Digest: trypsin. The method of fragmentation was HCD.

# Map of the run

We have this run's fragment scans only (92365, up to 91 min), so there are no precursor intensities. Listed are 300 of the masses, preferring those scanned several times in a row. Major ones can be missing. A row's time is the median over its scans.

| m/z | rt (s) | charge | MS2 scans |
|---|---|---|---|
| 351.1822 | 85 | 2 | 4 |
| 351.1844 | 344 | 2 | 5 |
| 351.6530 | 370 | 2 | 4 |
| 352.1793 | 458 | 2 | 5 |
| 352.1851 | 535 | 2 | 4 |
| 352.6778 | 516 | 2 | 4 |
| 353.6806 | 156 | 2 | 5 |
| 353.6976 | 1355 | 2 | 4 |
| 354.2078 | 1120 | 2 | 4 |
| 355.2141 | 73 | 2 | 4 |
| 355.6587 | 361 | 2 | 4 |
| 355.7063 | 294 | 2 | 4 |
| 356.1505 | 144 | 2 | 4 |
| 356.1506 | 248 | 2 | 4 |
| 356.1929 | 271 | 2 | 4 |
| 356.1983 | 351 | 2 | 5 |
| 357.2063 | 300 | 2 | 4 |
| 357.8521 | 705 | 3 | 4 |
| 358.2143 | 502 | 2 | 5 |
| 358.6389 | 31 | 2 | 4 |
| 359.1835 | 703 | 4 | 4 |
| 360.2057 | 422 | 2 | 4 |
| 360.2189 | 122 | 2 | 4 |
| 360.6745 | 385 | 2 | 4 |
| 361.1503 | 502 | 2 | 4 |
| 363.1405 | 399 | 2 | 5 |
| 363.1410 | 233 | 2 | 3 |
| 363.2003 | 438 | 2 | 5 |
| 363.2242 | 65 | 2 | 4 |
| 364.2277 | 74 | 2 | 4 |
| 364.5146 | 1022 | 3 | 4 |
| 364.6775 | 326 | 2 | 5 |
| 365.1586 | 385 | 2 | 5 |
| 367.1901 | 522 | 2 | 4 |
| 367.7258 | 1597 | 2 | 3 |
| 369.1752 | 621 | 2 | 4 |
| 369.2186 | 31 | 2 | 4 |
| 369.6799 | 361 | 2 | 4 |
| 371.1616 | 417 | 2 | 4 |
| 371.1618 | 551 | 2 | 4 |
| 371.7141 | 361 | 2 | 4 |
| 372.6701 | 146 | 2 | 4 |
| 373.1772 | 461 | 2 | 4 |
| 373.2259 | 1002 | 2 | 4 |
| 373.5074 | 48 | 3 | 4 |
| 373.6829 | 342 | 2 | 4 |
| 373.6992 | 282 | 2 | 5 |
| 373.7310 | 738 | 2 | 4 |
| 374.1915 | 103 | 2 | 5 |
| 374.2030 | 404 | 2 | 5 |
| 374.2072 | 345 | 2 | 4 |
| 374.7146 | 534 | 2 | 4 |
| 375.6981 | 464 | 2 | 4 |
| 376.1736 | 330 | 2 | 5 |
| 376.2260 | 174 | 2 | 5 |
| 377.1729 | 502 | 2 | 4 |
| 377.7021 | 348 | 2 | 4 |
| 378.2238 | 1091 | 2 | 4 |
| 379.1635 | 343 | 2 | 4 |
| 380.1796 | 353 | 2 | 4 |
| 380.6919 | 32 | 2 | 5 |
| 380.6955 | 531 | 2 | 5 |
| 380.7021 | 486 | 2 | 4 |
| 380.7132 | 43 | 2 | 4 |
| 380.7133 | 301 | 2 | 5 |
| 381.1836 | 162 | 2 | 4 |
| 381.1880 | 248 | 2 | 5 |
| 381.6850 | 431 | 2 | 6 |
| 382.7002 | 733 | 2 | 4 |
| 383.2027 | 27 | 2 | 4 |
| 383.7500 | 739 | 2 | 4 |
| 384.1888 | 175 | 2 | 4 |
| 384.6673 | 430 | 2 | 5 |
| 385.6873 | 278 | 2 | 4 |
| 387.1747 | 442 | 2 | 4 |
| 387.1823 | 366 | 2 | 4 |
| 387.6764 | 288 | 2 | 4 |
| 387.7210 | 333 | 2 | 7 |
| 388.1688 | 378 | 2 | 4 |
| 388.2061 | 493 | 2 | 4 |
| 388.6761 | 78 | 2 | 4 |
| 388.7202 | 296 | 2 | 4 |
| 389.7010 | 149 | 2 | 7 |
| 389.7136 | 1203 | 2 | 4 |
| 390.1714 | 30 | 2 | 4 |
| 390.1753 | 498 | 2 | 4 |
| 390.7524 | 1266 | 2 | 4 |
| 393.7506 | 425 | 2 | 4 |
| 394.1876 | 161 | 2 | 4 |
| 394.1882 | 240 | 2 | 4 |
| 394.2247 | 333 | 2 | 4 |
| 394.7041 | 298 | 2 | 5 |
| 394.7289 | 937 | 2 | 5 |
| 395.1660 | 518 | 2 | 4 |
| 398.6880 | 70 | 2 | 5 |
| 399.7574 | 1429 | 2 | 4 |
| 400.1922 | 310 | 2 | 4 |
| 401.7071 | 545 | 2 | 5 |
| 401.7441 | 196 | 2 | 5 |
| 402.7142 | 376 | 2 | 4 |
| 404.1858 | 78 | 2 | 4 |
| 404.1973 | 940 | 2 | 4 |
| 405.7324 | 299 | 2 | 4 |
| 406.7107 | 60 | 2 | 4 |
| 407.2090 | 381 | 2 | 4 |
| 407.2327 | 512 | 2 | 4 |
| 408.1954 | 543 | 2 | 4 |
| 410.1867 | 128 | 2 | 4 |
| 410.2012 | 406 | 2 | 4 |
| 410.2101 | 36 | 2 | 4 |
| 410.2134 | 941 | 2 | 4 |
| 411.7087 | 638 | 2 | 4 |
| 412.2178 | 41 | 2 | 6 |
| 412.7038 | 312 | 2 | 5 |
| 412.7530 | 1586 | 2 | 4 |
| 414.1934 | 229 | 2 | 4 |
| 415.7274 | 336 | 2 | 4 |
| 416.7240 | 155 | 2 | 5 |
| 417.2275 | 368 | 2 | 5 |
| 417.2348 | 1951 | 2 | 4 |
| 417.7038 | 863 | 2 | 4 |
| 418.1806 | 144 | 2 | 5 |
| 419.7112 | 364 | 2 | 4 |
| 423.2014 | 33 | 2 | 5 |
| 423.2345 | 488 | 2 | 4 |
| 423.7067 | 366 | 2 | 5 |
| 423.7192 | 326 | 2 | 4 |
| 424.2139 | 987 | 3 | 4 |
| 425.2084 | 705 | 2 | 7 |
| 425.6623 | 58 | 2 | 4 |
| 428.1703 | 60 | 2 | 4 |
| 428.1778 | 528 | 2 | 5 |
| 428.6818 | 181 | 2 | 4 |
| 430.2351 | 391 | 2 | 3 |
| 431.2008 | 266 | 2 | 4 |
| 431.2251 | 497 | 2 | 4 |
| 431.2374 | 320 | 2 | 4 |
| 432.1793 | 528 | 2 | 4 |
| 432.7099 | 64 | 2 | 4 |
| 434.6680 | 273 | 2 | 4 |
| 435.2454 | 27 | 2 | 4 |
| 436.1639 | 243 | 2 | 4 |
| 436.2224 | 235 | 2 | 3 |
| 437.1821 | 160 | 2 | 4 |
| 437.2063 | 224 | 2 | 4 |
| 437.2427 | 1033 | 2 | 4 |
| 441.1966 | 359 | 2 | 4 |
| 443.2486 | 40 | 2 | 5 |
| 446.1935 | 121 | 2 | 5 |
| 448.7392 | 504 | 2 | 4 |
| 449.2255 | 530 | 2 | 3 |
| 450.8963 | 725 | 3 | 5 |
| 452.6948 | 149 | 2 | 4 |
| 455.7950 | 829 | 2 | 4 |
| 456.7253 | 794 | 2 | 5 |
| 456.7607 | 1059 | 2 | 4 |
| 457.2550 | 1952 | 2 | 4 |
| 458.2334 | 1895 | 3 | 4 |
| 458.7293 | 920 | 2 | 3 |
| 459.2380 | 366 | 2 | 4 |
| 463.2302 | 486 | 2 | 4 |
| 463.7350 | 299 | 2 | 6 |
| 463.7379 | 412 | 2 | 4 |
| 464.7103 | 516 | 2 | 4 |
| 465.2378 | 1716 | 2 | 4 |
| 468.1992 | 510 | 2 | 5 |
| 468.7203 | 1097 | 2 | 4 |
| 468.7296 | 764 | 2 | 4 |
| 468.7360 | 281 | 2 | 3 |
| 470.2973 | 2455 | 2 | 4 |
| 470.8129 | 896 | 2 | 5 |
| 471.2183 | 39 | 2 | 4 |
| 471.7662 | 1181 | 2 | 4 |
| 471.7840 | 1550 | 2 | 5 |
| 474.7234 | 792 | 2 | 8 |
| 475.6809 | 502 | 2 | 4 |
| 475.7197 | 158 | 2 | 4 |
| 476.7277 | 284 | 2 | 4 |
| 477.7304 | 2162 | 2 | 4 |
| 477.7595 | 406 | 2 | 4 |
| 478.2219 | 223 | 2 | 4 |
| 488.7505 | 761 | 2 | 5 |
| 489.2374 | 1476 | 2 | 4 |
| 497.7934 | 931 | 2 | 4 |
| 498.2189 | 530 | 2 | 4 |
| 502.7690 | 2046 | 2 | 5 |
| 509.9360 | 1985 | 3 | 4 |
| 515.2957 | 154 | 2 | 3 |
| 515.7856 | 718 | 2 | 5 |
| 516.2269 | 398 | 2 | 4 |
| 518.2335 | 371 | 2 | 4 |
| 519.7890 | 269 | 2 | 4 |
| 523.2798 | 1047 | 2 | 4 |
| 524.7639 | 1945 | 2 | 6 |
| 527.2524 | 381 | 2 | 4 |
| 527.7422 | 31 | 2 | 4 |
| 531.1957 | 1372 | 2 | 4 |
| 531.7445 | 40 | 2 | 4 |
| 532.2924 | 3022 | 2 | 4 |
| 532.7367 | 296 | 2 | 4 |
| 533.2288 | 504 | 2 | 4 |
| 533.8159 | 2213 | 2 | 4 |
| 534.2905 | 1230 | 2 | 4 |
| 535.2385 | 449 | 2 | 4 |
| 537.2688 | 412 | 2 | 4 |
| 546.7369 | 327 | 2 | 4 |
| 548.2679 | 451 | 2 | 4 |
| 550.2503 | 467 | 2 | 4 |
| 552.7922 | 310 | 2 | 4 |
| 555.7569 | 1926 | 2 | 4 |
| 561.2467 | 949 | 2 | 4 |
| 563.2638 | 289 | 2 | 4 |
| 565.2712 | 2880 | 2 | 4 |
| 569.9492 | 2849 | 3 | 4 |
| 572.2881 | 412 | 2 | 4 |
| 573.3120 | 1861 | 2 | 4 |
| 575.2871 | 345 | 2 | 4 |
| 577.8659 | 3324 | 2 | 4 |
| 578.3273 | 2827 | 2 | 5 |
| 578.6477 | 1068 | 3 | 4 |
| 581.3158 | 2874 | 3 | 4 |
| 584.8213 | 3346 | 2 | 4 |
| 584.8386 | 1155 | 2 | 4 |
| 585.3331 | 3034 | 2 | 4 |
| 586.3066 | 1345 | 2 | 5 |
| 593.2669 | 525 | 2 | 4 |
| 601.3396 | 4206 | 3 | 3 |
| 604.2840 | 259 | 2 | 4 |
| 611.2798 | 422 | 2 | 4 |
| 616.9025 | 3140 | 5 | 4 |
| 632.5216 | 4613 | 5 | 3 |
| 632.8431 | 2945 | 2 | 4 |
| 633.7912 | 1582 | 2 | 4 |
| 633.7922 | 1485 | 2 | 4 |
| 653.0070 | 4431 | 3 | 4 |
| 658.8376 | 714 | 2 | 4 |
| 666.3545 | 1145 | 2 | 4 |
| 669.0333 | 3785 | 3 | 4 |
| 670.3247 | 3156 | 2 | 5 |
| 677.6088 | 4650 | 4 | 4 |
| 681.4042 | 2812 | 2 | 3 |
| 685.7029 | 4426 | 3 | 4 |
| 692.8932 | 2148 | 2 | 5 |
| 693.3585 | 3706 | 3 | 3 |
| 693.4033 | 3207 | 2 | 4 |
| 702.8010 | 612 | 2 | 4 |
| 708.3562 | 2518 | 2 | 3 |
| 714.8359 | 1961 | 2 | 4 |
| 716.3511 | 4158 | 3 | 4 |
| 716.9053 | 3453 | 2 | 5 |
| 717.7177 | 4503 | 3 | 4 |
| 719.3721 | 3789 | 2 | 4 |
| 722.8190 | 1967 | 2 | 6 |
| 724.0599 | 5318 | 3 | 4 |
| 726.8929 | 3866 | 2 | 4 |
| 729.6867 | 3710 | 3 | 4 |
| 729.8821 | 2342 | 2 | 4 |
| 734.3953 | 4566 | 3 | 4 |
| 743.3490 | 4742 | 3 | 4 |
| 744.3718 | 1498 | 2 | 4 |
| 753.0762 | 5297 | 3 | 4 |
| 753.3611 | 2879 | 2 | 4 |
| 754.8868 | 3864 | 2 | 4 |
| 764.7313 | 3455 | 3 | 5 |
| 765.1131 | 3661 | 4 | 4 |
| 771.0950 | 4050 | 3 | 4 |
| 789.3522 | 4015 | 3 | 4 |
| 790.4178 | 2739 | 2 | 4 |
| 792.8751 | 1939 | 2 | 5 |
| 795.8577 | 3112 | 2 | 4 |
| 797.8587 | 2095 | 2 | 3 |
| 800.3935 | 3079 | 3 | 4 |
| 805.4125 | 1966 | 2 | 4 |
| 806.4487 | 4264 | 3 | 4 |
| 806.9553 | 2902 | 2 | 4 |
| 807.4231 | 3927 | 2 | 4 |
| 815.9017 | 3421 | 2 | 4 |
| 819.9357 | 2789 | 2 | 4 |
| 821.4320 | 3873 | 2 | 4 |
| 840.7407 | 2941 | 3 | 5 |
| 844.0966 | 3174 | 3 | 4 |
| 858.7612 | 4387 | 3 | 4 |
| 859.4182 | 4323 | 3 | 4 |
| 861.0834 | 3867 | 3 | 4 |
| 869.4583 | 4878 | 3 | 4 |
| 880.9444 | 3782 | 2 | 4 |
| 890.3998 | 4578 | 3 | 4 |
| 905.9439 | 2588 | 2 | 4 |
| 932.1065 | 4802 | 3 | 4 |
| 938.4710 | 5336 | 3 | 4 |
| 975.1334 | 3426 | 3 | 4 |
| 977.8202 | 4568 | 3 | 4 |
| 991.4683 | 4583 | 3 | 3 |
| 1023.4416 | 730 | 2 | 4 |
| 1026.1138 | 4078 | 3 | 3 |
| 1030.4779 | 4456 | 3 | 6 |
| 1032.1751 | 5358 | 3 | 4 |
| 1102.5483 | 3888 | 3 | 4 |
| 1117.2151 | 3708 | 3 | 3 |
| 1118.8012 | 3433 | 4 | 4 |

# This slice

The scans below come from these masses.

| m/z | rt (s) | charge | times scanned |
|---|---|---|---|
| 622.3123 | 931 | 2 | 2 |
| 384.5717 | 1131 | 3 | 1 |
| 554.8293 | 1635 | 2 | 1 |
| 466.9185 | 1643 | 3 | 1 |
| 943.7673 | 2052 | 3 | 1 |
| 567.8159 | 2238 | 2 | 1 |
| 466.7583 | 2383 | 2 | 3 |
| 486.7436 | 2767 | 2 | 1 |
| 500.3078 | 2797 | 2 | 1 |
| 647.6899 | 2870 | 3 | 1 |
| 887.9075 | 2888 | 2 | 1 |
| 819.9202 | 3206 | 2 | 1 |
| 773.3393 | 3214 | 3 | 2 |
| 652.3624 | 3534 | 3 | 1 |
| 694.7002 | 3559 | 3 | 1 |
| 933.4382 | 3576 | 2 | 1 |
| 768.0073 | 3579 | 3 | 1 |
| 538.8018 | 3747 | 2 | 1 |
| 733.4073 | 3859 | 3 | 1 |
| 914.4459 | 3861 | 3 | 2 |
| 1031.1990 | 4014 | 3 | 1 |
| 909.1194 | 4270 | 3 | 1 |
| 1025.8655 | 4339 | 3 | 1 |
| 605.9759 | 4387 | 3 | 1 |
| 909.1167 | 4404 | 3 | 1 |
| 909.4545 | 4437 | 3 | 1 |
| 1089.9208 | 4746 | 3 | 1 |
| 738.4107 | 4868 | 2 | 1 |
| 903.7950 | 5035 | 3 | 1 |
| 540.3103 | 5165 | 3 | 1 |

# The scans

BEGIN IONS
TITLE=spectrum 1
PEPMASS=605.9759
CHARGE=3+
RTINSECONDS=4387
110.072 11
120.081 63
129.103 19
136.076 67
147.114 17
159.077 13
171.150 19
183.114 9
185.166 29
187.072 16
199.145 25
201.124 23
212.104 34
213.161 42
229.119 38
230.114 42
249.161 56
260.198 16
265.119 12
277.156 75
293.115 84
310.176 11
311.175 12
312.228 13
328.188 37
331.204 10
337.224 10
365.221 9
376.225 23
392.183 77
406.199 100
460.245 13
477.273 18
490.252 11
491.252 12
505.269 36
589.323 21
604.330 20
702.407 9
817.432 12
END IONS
Peak assignments: 147.114: y1 +K; 260.198: y2 +I; 490.252: y4 +DD; 589.323: y5 +V; 702.407: y6 +I; 817.432: y7 +D; 187.072: b2 +DA; 129.103: y1-H2O; 159.077: a2; 120.081: Imm-F
Top candidate: DAIPNVGAGGFDIVDDIK
Reliability: 0.90

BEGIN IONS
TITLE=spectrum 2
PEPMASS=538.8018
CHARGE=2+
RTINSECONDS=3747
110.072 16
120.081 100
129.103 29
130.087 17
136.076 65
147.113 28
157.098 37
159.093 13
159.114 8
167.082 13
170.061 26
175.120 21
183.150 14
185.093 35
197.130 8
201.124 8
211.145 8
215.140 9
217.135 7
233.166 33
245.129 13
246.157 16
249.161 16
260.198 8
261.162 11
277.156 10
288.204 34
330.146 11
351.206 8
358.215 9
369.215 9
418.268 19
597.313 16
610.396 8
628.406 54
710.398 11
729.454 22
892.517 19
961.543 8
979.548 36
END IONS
Peak assignments: 147.113: y1 +K; 260.198: y2 +L; 418.268: y4 +GT; 628.406: y6 +PI; 729.454: y7 +T; 892.517: y8 +Y; 979.548: y9 +S; 185.093: b2 +PS; 129.103: y1-H2O; 130.087: y1-NH3; 610.396: y6-H2O; 961.543: y9-H2O; 167.082: b2-H2O; 330.146: b3-H2O; 157.098: a2; 183.150: int PI-CO; 197.130: int TL-H2O; 211.145: int PI; 215.140: int TL; 369.215: int TPIG; 136.076: Imm-Y
Top candidate: PSYTPIGTLK
Reliability: 0.99

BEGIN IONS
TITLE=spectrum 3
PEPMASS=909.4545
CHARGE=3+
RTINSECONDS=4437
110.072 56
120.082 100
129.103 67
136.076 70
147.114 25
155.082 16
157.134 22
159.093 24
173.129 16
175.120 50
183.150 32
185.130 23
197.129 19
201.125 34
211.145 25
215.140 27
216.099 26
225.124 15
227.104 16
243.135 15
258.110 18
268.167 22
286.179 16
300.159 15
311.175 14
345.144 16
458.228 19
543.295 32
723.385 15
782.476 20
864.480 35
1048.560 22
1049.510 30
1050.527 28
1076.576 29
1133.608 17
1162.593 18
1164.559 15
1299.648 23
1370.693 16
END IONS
Peak assignments: 175.120: y1 +R; 864.480: y8; 185.130: b2 +AI; 286.179: b3 +T; 268.167: b3-H2O; 157.134: a2; 300.159: int GEI; 311.175: int PGVG; 110.072: Imm-H
Top candidate: AITLPGVGEIMDMM[Oxidation]TVADPDAVHAVR with an M+1 precursor
Reliability: 0.15
Other possibilities: AITLPGVGEIMDM[Oxidation]MTVADPDAVHAVR with an M+1 precursor [0.15]; AITLP[Oxidation]GVGEIMDMMTVADPDAVHAVR with an M+1 precursor [0.15]; AITLPGVGEIM[Oxidation]DMMTVADPDAVHAVR with an M+1 precursor [0.15]
Too few site-determining ions to place the modification firmly.

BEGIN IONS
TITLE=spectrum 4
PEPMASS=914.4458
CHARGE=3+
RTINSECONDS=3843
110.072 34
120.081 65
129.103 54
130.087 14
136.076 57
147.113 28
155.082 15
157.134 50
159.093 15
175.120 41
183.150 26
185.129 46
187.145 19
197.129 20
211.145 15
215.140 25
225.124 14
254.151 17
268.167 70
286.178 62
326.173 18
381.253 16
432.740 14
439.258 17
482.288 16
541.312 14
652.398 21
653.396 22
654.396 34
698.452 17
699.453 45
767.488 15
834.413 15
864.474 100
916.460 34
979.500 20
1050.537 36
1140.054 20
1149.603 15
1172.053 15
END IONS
Peak assignments: 175.120: y1 +R; 482.288: y4 +HAV; 864.474: y8; 432.740: y8^2; 979.500: y9 +D; 1050.537: y10 +A; 1149.603: y11 +V; 1172.053: y22^2; 185.129: b2 +AI; 286.178: b3 +T; 1140.054: y22-CH4SO^2; 268.167: b3-H2O; 381.253: b4-H2O; 157.134: a2; 155.082: int PG; 183.150: int LP-CO; 187.145: int IT-CO; 197.129: int IT-H2O; 211.145: int LP; 215.140: int IT; 254.151: int PGV; 110.072: Imm-H
Top candidate: AITLPGVGEIMDM[Oxidation]M[Oxidation]TVADPDAVHAVR
Reliability: 0.30
Other possibilities: AITLPGVGEIM[Oxidation]DMM[Oxidation]TVADPDAVHAVR [0.30]; AITLPGVGEIM[Oxidation]DM[Oxidation]MTVADPDAVHAVR [0.30]
Too few site-determining ions to place the modification firmly.

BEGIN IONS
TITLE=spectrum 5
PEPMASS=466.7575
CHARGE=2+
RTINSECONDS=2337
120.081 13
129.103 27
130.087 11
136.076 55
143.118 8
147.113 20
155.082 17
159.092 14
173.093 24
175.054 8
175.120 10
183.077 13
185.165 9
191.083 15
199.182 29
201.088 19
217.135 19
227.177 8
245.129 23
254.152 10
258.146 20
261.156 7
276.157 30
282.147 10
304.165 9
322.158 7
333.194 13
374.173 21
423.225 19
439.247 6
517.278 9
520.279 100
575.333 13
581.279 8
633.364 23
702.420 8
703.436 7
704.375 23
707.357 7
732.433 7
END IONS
Peak assignments: 147.113: y1 +K; 276.157: y2 +E; 423.225: y3 +F; 520.279: y4 +P; 633.364: y5 +L; 732.433: y6 +V; 201.088: b2 +EA; 129.103: y1-H2O; 130.087: y1-NH3; 258.146: y2-H2O; 183.077: b2-H2O; 282.147: b3-H2O; 173.093: a2; 217.135: int PF-CO; 245.129: int PF; 374.173: int PFE; 120.081: Imm-F
Top candidate: EAVLPFEK
Reliability: 0.99

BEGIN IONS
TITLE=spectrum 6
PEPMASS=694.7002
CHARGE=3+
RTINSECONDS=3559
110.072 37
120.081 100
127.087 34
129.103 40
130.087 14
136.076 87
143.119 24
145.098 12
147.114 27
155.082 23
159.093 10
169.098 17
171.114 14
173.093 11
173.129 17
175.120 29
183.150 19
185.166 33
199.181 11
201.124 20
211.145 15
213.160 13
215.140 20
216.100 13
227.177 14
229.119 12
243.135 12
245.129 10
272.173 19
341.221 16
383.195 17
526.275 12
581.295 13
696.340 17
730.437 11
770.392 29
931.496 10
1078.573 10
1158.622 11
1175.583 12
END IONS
Peak assignments: 147.114: y1 +K; 526.275: y4 +MFT; 770.392: y6 +PF; 155.082: b2 +GP; 129.103: y1-H2O; 130.087: y1-NH3; 127.087: a2; 110.072: Imm-H; 120.081: Imm-F
Top candidate: GPSSEALHLGHLIPFMFTK
Reliability: 0.60

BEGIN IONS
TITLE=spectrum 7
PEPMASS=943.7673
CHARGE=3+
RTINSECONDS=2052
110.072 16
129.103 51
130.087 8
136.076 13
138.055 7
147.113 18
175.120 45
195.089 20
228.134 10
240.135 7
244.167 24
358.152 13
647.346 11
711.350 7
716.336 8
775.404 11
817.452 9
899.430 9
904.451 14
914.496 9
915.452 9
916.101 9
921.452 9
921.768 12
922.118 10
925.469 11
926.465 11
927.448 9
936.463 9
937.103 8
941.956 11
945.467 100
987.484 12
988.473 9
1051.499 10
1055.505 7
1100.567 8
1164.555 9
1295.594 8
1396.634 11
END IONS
Peak assignments: 175.120: y1 +R; 647.346: y6; 716.336: b7; 988.473: y9-CH4SO; 244.167: a3; 937.103: precursor-NH3^3; 358.152: int GYH; 110.072: Imm-H; 136.076: Imm-Y
Top candidate: SALSGYHTTIEEDEKLM[Oxidation]EEGNLSTR with an M+3 precursor
Reliability: 0.35
Other possibilities: SALSGYHTTIEEDEKLM[Oxidation]EEGN[Deamidated]LSTR with an M+2 precursor [0.10]
The extra dalton could be deamidation or an isotope peak.

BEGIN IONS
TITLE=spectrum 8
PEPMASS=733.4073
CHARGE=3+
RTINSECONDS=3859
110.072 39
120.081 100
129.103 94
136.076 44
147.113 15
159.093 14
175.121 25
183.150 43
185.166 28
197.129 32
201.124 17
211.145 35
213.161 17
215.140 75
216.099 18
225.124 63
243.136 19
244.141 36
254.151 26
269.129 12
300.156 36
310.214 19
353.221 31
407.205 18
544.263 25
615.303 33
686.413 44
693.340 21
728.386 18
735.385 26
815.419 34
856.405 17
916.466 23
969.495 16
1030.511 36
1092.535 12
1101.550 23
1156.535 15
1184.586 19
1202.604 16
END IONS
Peak assignments: 147.113: y1 +K; 686.413: y6; 213.161: b2 +LV; 129.103: y1-H2O; 185.166: a2; 136.076: Imm-Y
Top candidate: LVTVVNPGNPSGTYIPESLLK
Reliability: 0.60

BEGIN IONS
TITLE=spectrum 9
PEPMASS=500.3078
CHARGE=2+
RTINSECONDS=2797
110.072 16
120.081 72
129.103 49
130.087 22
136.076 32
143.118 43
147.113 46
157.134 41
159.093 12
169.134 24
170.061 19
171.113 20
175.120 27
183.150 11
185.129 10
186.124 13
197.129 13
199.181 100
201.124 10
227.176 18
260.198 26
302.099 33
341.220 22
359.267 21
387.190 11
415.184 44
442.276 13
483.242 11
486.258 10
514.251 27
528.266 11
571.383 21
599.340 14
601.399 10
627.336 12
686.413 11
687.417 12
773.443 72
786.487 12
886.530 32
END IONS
Peak assignments: 147.113: y1 +K; 260.198: y2 +L; 359.267: y3 +V; 601.399: y5 +EI; 773.443: y7 +GD; 886.530: y8 +L; 227.176: b2 +IL; 528.266: b5 +GDE; 129.103: y1-H2O; 130.087: y1-NH3; 199.181: a2; 302.099: int GDE; 415.184: int LGDE
Top candidate: ILGDEIVLK
Reliability: 0.95

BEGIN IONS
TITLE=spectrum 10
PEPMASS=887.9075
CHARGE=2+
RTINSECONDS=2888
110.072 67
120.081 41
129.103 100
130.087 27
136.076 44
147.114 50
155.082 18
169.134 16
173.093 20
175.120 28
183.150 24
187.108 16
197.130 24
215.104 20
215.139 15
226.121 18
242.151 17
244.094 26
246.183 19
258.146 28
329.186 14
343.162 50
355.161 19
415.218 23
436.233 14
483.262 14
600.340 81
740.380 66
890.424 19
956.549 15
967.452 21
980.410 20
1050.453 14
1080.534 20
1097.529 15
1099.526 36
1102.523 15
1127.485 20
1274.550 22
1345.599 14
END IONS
Peak assignments: 147.114: y1 +K; 436.233: y4 +SMA; 980.410: y9; 1127.485: y10 +F; 1274.550: y11 +F; 1345.599: y12 +A; 258.146: b3 +SGI; 329.186: b4 +A; 129.103: y1-H2O; 130.087: y1-NH3; 483.262: b6-H2O; 242.151: int GIA; 120.081: Imm-F
Top candidate: SGIATAFFNDNNSSMAK
Reliability: 0.90

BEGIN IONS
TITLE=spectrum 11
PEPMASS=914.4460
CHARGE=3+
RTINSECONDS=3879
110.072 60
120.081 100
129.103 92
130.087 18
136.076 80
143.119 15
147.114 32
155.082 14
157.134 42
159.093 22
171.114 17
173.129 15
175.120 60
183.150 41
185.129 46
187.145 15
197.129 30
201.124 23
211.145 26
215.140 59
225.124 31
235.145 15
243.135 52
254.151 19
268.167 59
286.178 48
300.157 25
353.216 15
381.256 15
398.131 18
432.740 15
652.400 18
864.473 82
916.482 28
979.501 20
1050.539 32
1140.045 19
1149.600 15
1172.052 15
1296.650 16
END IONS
Peak assignments: 175.120: y1 +R; 864.473: y8; 432.740: y8^2; 979.501: y9 +D; 1050.539: y10 +A; 1149.600: y11 +V; 1172.052: y22^2; 185.129: b2 +AI; 286.178: b3 +T; 1140.045: y22-CH4SO^2; 268.167: b3-H2O; 157.134: a2; 254.151: int PGV; 300.157: int GEI; 110.072: Imm-H
Top candidate: AITLPGVGEIMDM[Oxidation]M[Oxidation]TVADPDAVHAVR
Reliability: 0.30
Other possibilities: AITLPGVGEIM[Oxidation]DM[Oxidation]MTVADPDAVHAVR [0.30]; AITLPGVGEIM[Oxidation]DMM[Oxidation]TVADPDAVHAVR [0.30]
Too few site-determining ions to place the modification firmly.

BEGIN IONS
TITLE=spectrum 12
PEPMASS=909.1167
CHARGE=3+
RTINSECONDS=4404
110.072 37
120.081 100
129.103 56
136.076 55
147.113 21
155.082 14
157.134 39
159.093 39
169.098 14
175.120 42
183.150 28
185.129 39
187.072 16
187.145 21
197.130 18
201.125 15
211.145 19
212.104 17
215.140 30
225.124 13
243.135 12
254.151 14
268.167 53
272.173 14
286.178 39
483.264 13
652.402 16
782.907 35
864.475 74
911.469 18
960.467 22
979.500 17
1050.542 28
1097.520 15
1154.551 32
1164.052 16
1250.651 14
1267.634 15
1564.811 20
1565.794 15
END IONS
Peak assignments: 175.120: y1 +R; 864.475: y8; 979.500: y9 +D; 1050.542: y10 +A; 1250.651: y12 +TV; 1164.052: y22^2; 185.129: b2 +AI; 286.178: b3 +T; 652.402: b7; 268.167: b3-H2O; 157.134: a2; 254.151: int PGV; 110.072: Imm-H
Top candidate: AITLPGVGEIMDMM[Oxidation]TVADPDAVHAVR
Reliability: 0.30
Other possibilities: AITLPGVGEIMDM[Oxidation]MTVADPDAVHAVR [0.30]; AITLPGVGEIM[Oxidation]DMMTVADPDAVHAVR [0.30]
Too few site-determining ions to place the modification firmly.

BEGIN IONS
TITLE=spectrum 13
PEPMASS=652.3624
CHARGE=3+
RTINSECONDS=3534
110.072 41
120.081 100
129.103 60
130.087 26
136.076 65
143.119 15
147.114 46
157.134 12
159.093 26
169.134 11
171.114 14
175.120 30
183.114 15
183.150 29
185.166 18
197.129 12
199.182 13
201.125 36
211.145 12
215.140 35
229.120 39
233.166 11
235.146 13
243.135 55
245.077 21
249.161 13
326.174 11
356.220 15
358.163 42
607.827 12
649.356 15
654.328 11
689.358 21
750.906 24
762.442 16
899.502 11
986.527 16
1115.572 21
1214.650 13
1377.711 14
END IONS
Peak assignments: 147.114: y1 +K; 750.906: y12^2; 243.135: b2 +IE; 356.220: b3 +L; 129.103: y1-H2O; 130.087: y1-NH3; 762.442: b7-H2O; 215.140: a2; 136.076: Imm-Y; 159.093: Imm-W
Top candidate: IELVPIDLQNRPAWYK
Reliability: 0.70

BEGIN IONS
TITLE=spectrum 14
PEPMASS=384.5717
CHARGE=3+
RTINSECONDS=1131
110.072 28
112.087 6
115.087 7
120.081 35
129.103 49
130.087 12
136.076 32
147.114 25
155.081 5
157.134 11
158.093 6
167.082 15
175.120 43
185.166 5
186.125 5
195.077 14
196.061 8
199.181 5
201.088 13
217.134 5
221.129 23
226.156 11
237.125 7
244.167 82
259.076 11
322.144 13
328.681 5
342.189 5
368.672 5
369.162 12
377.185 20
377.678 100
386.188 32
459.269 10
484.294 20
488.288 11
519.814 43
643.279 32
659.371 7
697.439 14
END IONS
Peak assignments: 175.120: y1 +R; 697.439: y6; 484.294: y8^2 +NR; 519.814: y9^2 +A; 158.093: y1-NH3; 157.134: a2; 112.087: Imm-R-NH3
Top candidate: LANRPVNVLR
Reliability: 0.85

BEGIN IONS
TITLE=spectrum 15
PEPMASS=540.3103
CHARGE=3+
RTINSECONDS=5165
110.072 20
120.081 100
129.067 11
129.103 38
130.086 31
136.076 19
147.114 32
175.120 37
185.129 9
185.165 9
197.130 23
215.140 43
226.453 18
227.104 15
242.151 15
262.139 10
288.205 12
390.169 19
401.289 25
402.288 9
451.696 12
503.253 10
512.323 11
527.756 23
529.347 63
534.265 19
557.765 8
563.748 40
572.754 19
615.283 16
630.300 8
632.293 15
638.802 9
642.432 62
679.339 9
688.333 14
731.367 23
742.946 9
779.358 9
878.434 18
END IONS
Peak assignments: 175.120: y1 +R; 288.205: y2 +I; 401.289: y3 +L; 529.347: y4 +Q; 642.432: y5 +I; 197.130: b2 +VP; 731.367: b6; 878.434: b7 +F; 512.323: y4-NH3; 227.104: int PE; 242.151: int IQ; 390.169: int PEY; 503.253: int PEYL; 632.293: int PEYLE; 120.081: Imm-F; 136.076: Imm-Y
Top candidate: VPEYLEFVIQLIR
Reliability: 0.99

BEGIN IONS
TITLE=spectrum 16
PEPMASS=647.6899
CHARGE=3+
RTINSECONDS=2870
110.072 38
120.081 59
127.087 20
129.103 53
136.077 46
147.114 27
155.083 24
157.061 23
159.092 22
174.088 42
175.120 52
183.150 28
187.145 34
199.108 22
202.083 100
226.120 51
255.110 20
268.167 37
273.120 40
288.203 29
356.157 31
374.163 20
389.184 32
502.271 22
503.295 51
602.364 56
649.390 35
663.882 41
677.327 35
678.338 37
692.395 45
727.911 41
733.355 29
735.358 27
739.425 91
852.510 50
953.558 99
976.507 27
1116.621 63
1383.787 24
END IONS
Peak assignments: 175.120: y1 +R; 288.203: y2 +I; 503.295: y4 +SQ; 602.364: y5 +V; 739.425: y6 +H; 852.510: y7 +L; 953.558: y8 +T; 1116.621: y9 +Y; 663.882: y11^2 +PL; 1383.787: y12 +G; 692.395: y12^2; 727.911: y13^2 +A; 202.083: b2 +NS; 273.120: b3 +A; 255.110: b3-H2O; 356.157: b4-H2O; 174.088: a2; 127.087: int GP-CO; 155.083: int GP; 226.120: int AGP; 268.167: int GPL; 110.072: Imm-H; 136.077: Imm-Y
Top candidate: NSATLAGPLYTLHVSQIR
Reliability: 0.99

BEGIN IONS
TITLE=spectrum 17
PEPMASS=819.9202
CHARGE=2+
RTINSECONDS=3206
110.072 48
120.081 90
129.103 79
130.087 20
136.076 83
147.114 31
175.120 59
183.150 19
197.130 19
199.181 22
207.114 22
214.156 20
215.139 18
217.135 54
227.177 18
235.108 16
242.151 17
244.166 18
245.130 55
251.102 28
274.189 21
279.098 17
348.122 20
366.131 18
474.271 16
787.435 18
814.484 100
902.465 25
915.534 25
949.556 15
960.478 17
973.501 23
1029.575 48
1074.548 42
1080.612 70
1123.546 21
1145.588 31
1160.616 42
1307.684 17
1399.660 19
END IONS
Peak assignments: 175.120: y1 +R; 814.484: y7; 915.534: y8 +T; 1029.575: y9 +N; 1160.616: y10 +M; 1307.684: y11 +F; 235.108: b2 +YA; 207.114: a2; 120.081: Imm-F; 136.076: Imm-Y
Top candidate: YAPFMNTPISTIQR
Reliability: 0.99

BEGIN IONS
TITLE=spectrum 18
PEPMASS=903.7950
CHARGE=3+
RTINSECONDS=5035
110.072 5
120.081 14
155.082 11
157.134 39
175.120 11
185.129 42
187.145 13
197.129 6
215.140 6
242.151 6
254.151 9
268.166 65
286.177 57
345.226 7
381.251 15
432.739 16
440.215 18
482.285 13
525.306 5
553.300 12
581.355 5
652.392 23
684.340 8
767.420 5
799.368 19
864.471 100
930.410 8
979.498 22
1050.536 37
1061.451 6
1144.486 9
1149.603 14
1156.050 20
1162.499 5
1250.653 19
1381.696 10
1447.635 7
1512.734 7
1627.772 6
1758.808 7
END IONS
Peak assignments: 175.120: y1 +R; 345.226: y3 +AV; 482.285: y4 +H; 581.355: y5 +V; 767.420: y7 +DA; 864.471: y8 +P; 432.739: y8^2; 979.498: y9 +D; 1050.536: y10 +A; 1149.603: y11 +V; 1250.653: y12 +T; 1381.696: y13 +M; 1512.734: y14 +M; 1627.772: y15 +D; 1758.808: y16 +M; 1156.050: y22^2; 185.129: b2 +AI; 286.177: b3 +T; 268.166: b3-H2O; 381.251: b4-H2O; 157.134: a2; 155.082: int PG; 187.145: int IT-CO; 197.129: int IT-H2O; 215.140: int IT; 254.151: int PGV; 440.215: int PGVGE; 553.300: int PGVGEI; 110.072: Imm-H
Top candidate: AITLPGVGEIMDMMTVADPDAVHAVR
Reliability: 0.90

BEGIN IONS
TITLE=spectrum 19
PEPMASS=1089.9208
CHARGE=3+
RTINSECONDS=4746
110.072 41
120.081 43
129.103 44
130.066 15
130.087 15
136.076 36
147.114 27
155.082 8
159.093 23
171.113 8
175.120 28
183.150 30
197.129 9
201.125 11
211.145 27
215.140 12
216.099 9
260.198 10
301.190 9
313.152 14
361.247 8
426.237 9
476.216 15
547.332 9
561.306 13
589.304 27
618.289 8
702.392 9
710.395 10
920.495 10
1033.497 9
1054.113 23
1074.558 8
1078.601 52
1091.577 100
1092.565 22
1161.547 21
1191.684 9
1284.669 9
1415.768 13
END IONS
Peak assignments: 147.114: y1 +K; 260.198: y2 +I; 361.247: y3 +T; 547.332: y4 +W; 710.395: y5 +Y; 1078.601: y9; 1191.684: y10 +I; 1054.113: y19^2; 211.145: b2 +LP; 426.237: b4 +SQ; 589.304: b5 +Y; 702.392: b6 +I; 1033.497: b9 +SED; 1161.547: b10 +Q; 129.103: y1-H2O; 130.087: y1-NH3; 183.150: a2; 561.306: a5; 171.113: int VA; 197.129: int IT-H2O; 201.125: int IS; 215.140: int IT; 216.099: int SQ; 313.152: int PSQ; 476.216: int PSQY; 110.072: Imm-H; 136.076: Imm-Y; 159.093: Imm-W
Top candidate: LPSQYISEDQPPLSVAITHIPTAVYWTIK
Reliability: 0.50
Other possibilities: LPSQYISEDQPPLSIAISHIPTAVYWTIK [0.40]
The fragments do not clearly separate these candidates.

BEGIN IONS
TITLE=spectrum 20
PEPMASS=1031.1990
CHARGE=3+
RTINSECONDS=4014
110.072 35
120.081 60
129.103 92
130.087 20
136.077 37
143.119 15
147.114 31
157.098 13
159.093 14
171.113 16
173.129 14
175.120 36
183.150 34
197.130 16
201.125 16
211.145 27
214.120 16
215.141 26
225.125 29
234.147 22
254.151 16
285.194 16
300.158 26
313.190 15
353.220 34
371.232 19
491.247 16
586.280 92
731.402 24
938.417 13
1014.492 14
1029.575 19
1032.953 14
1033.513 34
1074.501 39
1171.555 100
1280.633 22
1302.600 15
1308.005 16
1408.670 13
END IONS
Peak assignments: 147.114: y1 +K; 731.402: y7; 1280.633: y11; 157.098: b2 +GV; 214.120: b3 +G; 313.190: b4 +V; 130.087: y1-NH3; 371.232: y3-H2O; 129.103: a2; 285.194: a4; 110.072: Imm-H; 159.093: Imm-W
Top candidate: GVGVISASPLAM[Oxidation]GLLTEAGAPEWHPASSELK
Reliability: 0.60

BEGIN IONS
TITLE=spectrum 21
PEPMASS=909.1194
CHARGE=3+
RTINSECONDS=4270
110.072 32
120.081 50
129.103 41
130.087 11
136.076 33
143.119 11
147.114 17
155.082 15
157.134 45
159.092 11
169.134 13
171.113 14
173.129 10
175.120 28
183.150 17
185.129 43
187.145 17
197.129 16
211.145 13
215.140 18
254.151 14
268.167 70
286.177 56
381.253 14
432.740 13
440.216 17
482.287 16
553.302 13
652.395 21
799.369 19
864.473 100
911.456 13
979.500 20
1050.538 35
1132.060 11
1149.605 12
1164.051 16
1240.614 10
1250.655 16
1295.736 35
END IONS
Peak assignments: 175.120: y1 +R; 482.287: y4 +HAV; 864.473: y8; 432.740: y8^2; 979.500: y9 +D; 1050.538: y10 +A; 1149.605: y11 +V; 1250.655: y12 +T; 1164.051: y22^2; 185.129: b2 +AI; 286.177: b3 +T; 268.167: b3-H2O; 381.253: b4-H2O; 157.134: a2; 143.119: int VA-CO; 155.082: int PG; 171.113: int VA; 183.150: int LP-CO; 187.145: int IT-CO; 197.129: int IT-H2O; 211.145: int LP; 215.140: int IT; 254.151: int PGV; 440.216: int PGVGE; 553.302: int PGVGEI; 110.072: Imm-H
Top candidate: AITLPGVGEIMDM[Oxidation]MTVADPDAVHAVR
Reliability: 0.30
Other possibilities: AITLPGVGEIM[Oxidation]DMMTVADPDAVHAVR [0.30]; AITLPGVGEIMDMM[Oxidation]TVADPDAVHAVR [0.25]
Too few site-determining ions to place the modification firmly.

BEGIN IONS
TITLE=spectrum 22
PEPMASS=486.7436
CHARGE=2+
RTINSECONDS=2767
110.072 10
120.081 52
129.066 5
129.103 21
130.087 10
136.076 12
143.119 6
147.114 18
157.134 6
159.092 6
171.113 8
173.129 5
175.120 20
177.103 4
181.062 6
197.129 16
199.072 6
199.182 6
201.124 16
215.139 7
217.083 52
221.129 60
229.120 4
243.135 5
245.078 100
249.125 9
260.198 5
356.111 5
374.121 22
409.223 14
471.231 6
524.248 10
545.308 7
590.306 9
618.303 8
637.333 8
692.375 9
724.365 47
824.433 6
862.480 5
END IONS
Peak assignments: 175.120: y1 +R; 409.223: y3 +FS; 524.248: y4 +D; 637.333: y5 +L; 724.365: y6 +S; 249.125: b2 +TF; 221.129: a2; 120.081: Imm-F
Top candidate: TFSLDFSR
Reliability: 0.99

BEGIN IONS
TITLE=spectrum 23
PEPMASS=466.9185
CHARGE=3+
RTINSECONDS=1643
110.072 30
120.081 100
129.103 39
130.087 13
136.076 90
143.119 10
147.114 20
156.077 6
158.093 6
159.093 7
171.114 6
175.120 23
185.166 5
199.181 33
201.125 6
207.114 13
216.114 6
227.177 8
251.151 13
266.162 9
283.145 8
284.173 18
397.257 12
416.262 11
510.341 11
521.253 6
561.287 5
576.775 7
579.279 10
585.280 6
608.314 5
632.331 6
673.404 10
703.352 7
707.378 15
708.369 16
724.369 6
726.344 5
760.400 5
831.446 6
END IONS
Peak assignments: 147.114: y1 +K; 284.173: y2 +H; 397.257: y3 +L; 510.341: y4 +I; 673.404: y5 +Y; 579.279: b5; 726.344: b6 +F; 129.103: y1-H2O; 130.087: y1-NH3; 266.162: y2-H2O; 199.181: int IL-CO; 227.177: int IL; 251.151: int LH; 110.072: Imm-H; 120.081: Imm-F; 136.076: Imm-Y
Top candidate: KYGTEFYILHK
Reliability: 0.99

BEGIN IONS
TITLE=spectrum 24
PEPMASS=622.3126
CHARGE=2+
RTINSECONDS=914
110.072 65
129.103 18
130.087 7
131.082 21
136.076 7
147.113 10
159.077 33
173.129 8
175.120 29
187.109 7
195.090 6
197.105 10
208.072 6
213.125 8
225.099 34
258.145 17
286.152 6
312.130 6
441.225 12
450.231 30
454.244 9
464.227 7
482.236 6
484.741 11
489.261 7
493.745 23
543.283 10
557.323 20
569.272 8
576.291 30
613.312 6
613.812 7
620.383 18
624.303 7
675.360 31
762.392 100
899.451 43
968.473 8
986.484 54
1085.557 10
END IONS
Peak assignments: 175.120: y1 +R; 489.261: y3 +WQ; 576.291: y4 +S; 675.360: y5 +V; 762.392: y6 +S; 899.451: y7 +H; 450.231: y7^2; 986.484: y8 +S; 493.745: y8^2; 1085.557: y9 +V; 543.283: y9^2; 159.077: b2 +SA; 258.145: b3 +V; 482.236: b5 +SH; 569.272: b6 +S; 286.152: y2-NH3; 441.225: y7-H2O^2; 968.473: y8-H2O; 484.741: y8-H2O^2; 464.227: b5-H2O; 131.082: a2; 454.244: a5; 613.312: precursor-H2O^2; 187.109: int VS; 197.105: int SH-CO; 225.099: int SH; 312.130: int SHS; 110.072: Imm-H; 613.812: precursor-H2O^2 M+1
Top candidate: SAVSHSVSWQR
Reliability: 0.99

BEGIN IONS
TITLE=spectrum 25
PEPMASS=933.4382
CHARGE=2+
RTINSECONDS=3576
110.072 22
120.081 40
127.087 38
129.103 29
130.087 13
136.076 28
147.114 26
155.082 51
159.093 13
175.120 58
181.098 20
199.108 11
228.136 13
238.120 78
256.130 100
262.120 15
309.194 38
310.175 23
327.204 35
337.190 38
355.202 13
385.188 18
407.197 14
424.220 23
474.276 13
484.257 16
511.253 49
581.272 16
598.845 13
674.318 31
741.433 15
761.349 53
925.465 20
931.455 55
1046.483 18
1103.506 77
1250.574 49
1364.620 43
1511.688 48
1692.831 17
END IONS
Peak assignments: 147.114: y1 +K; 310.175: y2 +Y; 424.220: y3 +N; 511.253: y4 +S; 674.318: y5 +Y; 761.349: y6 +S; 931.455: y8 +GL; 1046.483: y9 +D; 1103.506: y10 +G; 1250.574: y11 +F; 1364.620: y12 +N; 1511.688: y13 +F; 155.082: b2 +GP; 256.130: b3 +T; 355.202: b4 +V; 129.103: y1-H2O; 130.087: y1-NH3; 407.197: y3-NH3; 238.120: b3-H2O; 337.190: b4-H2O; 484.257: b5-H2O; 127.087: a2; 228.136: a3; 327.204: a4; 181.098: int PT-H2O; 199.108: int PT; 262.120: int FN; 120.081: Imm-F; 136.076: Imm-Y
Top candidate: GPTVFNFGDGLSYSNYK
Reliability: 0.99

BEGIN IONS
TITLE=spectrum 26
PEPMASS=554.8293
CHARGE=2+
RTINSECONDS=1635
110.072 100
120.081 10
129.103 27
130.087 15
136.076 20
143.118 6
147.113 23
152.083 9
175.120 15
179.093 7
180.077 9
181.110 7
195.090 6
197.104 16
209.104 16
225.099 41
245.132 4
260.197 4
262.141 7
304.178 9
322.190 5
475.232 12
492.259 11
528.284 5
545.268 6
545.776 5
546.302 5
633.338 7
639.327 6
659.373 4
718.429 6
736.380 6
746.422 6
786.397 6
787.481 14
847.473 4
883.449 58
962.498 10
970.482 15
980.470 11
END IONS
Peak assignments: 147.113: y1 +K; 260.197: y2 +L; 787.481: y7; 209.104: b2 +HA; 322.190: b3 +L; 736.380: b7; 129.103: y1-H2O; 130.087: y1-NH3; 304.178: b3-H2O; 181.110: a2; 528.284: int PPGYI; 110.072: Imm-H; 136.076: Imm-Y
Top candidate: HALPPGYILK
Reliability: 0.99
Probable second peptide in the scan: IRFESLTDK (2+), giving 262.141: y2; 546.302: b4; 633.338: b5; 746.422: b6; 847.473: b7; 962.498: b8

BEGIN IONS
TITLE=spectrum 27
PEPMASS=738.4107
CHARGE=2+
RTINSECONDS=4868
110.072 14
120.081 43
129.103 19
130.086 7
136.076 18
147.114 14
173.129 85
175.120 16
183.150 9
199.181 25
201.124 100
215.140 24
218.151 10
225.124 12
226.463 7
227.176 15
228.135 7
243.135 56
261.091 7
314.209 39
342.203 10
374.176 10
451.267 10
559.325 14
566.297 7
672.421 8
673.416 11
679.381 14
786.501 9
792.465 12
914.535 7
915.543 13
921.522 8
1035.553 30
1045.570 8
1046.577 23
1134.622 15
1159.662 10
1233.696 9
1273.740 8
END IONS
Peak assignments: 175.120: y1 +R; 451.267: y3 +YL; 566.297: y4 +D; 679.381: y5 +L; 792.465: y6 +I; 1035.553: y8 +NE; 1134.622: y9 +V; 1233.696: y10 +V; 243.135: b2 +LE; 342.203: b3 +V; 225.124: b2-H2O; 215.140: a2; 314.209: a3; 136.076: Imm-Y
Top candidate: LEVVNEILDYLR
Reliability: 0.99

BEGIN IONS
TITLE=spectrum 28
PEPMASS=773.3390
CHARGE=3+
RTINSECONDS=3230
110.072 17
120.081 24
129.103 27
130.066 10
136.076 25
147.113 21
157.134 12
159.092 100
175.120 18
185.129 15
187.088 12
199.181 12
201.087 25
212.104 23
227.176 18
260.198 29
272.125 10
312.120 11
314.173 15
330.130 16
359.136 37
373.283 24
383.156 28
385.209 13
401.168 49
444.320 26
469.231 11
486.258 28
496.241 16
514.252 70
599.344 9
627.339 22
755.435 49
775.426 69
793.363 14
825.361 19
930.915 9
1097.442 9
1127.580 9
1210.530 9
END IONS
Peak assignments: 175.120: y1 +R; 825.361: y13^2; 930.915: y15^2 +PN; 359.136: b3 +DGW; 110.072: Imm-H; 136.076: Imm-Y; 159.092: Imm-W
Top candidate: DGWVPNPSQSYNEWSQHMR
Reliability: 0.50
Other possibilities: DGWVPNPSQSFNEWSQHM[Oxidation]R [0.10]
The fragments do not clearly separate these candidates.

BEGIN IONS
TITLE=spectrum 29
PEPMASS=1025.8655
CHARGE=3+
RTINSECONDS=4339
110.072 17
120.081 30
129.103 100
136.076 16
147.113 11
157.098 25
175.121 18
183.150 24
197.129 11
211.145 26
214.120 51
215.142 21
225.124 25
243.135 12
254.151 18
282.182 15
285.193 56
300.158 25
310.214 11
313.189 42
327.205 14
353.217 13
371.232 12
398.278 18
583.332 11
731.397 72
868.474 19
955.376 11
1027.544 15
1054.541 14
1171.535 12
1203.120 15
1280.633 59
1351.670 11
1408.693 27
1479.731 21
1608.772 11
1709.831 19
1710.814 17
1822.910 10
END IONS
Peak assignments: 147.113: y1 +K; 731.397: y7; 1054.541: y9 +WH; 1280.633: y11 +PE; 1351.670: y12 +A; 1408.693: y13 +G; 1479.731: y14 +A; 1608.772: y15 +E; 1709.831: y16 +T; 1822.910: y17 +L; 1203.120: y23^2; 157.098: b2 +GV; 214.120: b3 +G; 313.189: b4 +V; 371.232: y3-H2O; 129.103: a2; 285.193: a4; 183.150: int PL-CO; 197.129: int LT-H2O; 211.145: int PL; 215.142: int LT; 225.124: int EL-H2O; 243.135: int EL; 282.182: int PLA; 583.332: int PLAMGL; 110.072: Imm-H
Top candidate: GVGVISASPLAMGLLTEAGAPEWHPASSELK
Reliability: 0.90

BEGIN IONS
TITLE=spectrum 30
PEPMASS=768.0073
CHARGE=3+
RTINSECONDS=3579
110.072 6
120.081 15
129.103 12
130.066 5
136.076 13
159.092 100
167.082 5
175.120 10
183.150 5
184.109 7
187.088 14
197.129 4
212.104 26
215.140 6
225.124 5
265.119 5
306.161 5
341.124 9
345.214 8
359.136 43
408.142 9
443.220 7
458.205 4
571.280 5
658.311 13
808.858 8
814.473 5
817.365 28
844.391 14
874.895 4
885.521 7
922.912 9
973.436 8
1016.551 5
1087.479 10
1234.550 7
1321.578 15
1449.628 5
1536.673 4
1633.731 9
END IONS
Peak assignments: 175.120: y1 +R; 306.161: y2 +M; 443.220: y3 +H; 571.280: y4 +Q; 658.311: y5 +S; 844.391: y6 +W; 973.436: y7 +E; 1087.479: y8 +N; 1234.550: y9 +F; 1321.578: y10 +S; 1449.628: y11 +Q; 1536.673: y12 +S; 1633.731: y13 +P; 817.365: y13^2; 922.912: y15^2 +PN; 359.136: b3 +DGW; 458.205: b4 +V; 808.858: y13-NH3^2; 341.124: b3-H2O; 184.109: int PN-CO; 197.129: int VP; 212.104: int PN; 110.072: Imm-H; 120.081: Imm-F; 159.092: Imm-W
Top candidate: DGWVPNPSQSFNEWSQHMR
Reliability: 0.99
Probable second peptide in the scan: YEDLMAAGIIDPTK (2+), giving 345.214: y3; 408.142: b3; 814.473: y8; 1016.551: y10

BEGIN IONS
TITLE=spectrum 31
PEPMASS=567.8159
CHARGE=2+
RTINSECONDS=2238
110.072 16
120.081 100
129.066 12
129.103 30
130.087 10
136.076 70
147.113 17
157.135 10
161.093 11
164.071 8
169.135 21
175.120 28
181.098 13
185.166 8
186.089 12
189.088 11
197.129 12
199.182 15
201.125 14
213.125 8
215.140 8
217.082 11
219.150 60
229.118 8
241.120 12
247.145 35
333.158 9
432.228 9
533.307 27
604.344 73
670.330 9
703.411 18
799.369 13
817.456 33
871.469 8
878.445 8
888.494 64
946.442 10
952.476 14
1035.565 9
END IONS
Peak assignments: 175.120: y1 +R; 533.307: y5; 604.344: y6 +A; 703.411: y7 +V; 817.456: y8 +N; 888.494: y9 +A; 1035.565: y10 +F; 247.145: b2 +VF; 432.228: b4 +AN; 871.469: y9-NH3; 219.150: a2; 186.089: int AN; 201.125: int IS; 333.158: int FAN; 120.081: Imm-F
Top candidate: VFANVASAISR
Reliability: 0.99

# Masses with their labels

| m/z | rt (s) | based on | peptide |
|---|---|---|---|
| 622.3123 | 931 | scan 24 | SAVSHSVSWQR |
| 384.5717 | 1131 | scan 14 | LANRPVNVLR |
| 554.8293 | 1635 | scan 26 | HALPPGYILK |
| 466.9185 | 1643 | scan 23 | KYGTEFYILHK |
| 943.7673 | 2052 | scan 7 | SALSGYHTTIEEDEKLM[Oxidation]EEGNLSTR with an M+3 precursor (only a guess) |
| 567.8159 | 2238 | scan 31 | VFANVASAISR |
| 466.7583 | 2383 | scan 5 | EAVLPFEK |
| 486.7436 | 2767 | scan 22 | TFSLDFSR |
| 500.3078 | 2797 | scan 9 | ILGDEIVLK |
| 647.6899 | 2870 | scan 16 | NSATLAGPLYTLHVSQIR |
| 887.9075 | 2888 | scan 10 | SGIATAFFNDNNSSMAK |
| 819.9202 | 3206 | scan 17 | YAPFMNTPISTIQR |
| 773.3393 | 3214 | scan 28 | DGWVPNPSQSYNEWSQHMR (uncertain) |
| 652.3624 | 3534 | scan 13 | IELVPIDLQNRPAWYK (uncertain) |
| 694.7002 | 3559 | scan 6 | GPSSEALHLGHLIPFMFTK (uncertain) |
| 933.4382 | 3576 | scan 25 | GPTVFNFGDGLSYSNYK |
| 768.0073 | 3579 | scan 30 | DGWVPNPSQSFNEWSQHMR |
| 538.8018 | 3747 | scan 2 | PSYTPIGTLK |
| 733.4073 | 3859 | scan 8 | LVTVVNPGNPSGTYIPESLLK (uncertain) |
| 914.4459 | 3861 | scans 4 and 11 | AITLPGVGEIMDM[Oxidation]M[Oxidation]TVADPDAVHAVR (site uncertain) |
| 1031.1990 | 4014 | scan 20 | GVGVISASPLAM[Oxidation]GLLTEAGAPEWHPASSELK (uncertain) |
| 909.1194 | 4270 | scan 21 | AITLPGVGEIMDM[Oxidation]MTVADPDAVHAVR (site uncertain) |
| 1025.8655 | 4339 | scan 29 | GVGVISASPLAMGLLTEAGAPEWHPASSELK |
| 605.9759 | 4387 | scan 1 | DAIPNVGAGGFDIVDDIK |
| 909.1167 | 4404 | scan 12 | AITLPGVGEIMDMM[Oxidation]TVADPDAVHAVR (site uncertain) |
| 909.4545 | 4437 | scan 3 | AITLPGVGEIMDMM[Oxidation]TVADPDAVHAVR with an M+1 precursor (only a guess) |
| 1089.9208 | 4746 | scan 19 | LPSQYISEDQPPLSVAITHIPTAVYWTIK (only a guess) |
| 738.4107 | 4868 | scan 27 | LEVVNEILDYLR |
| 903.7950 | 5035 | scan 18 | AITLPGVGEIMDMMTVADPDAVHAVR |
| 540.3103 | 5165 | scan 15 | VPEYLEFVIQLIR |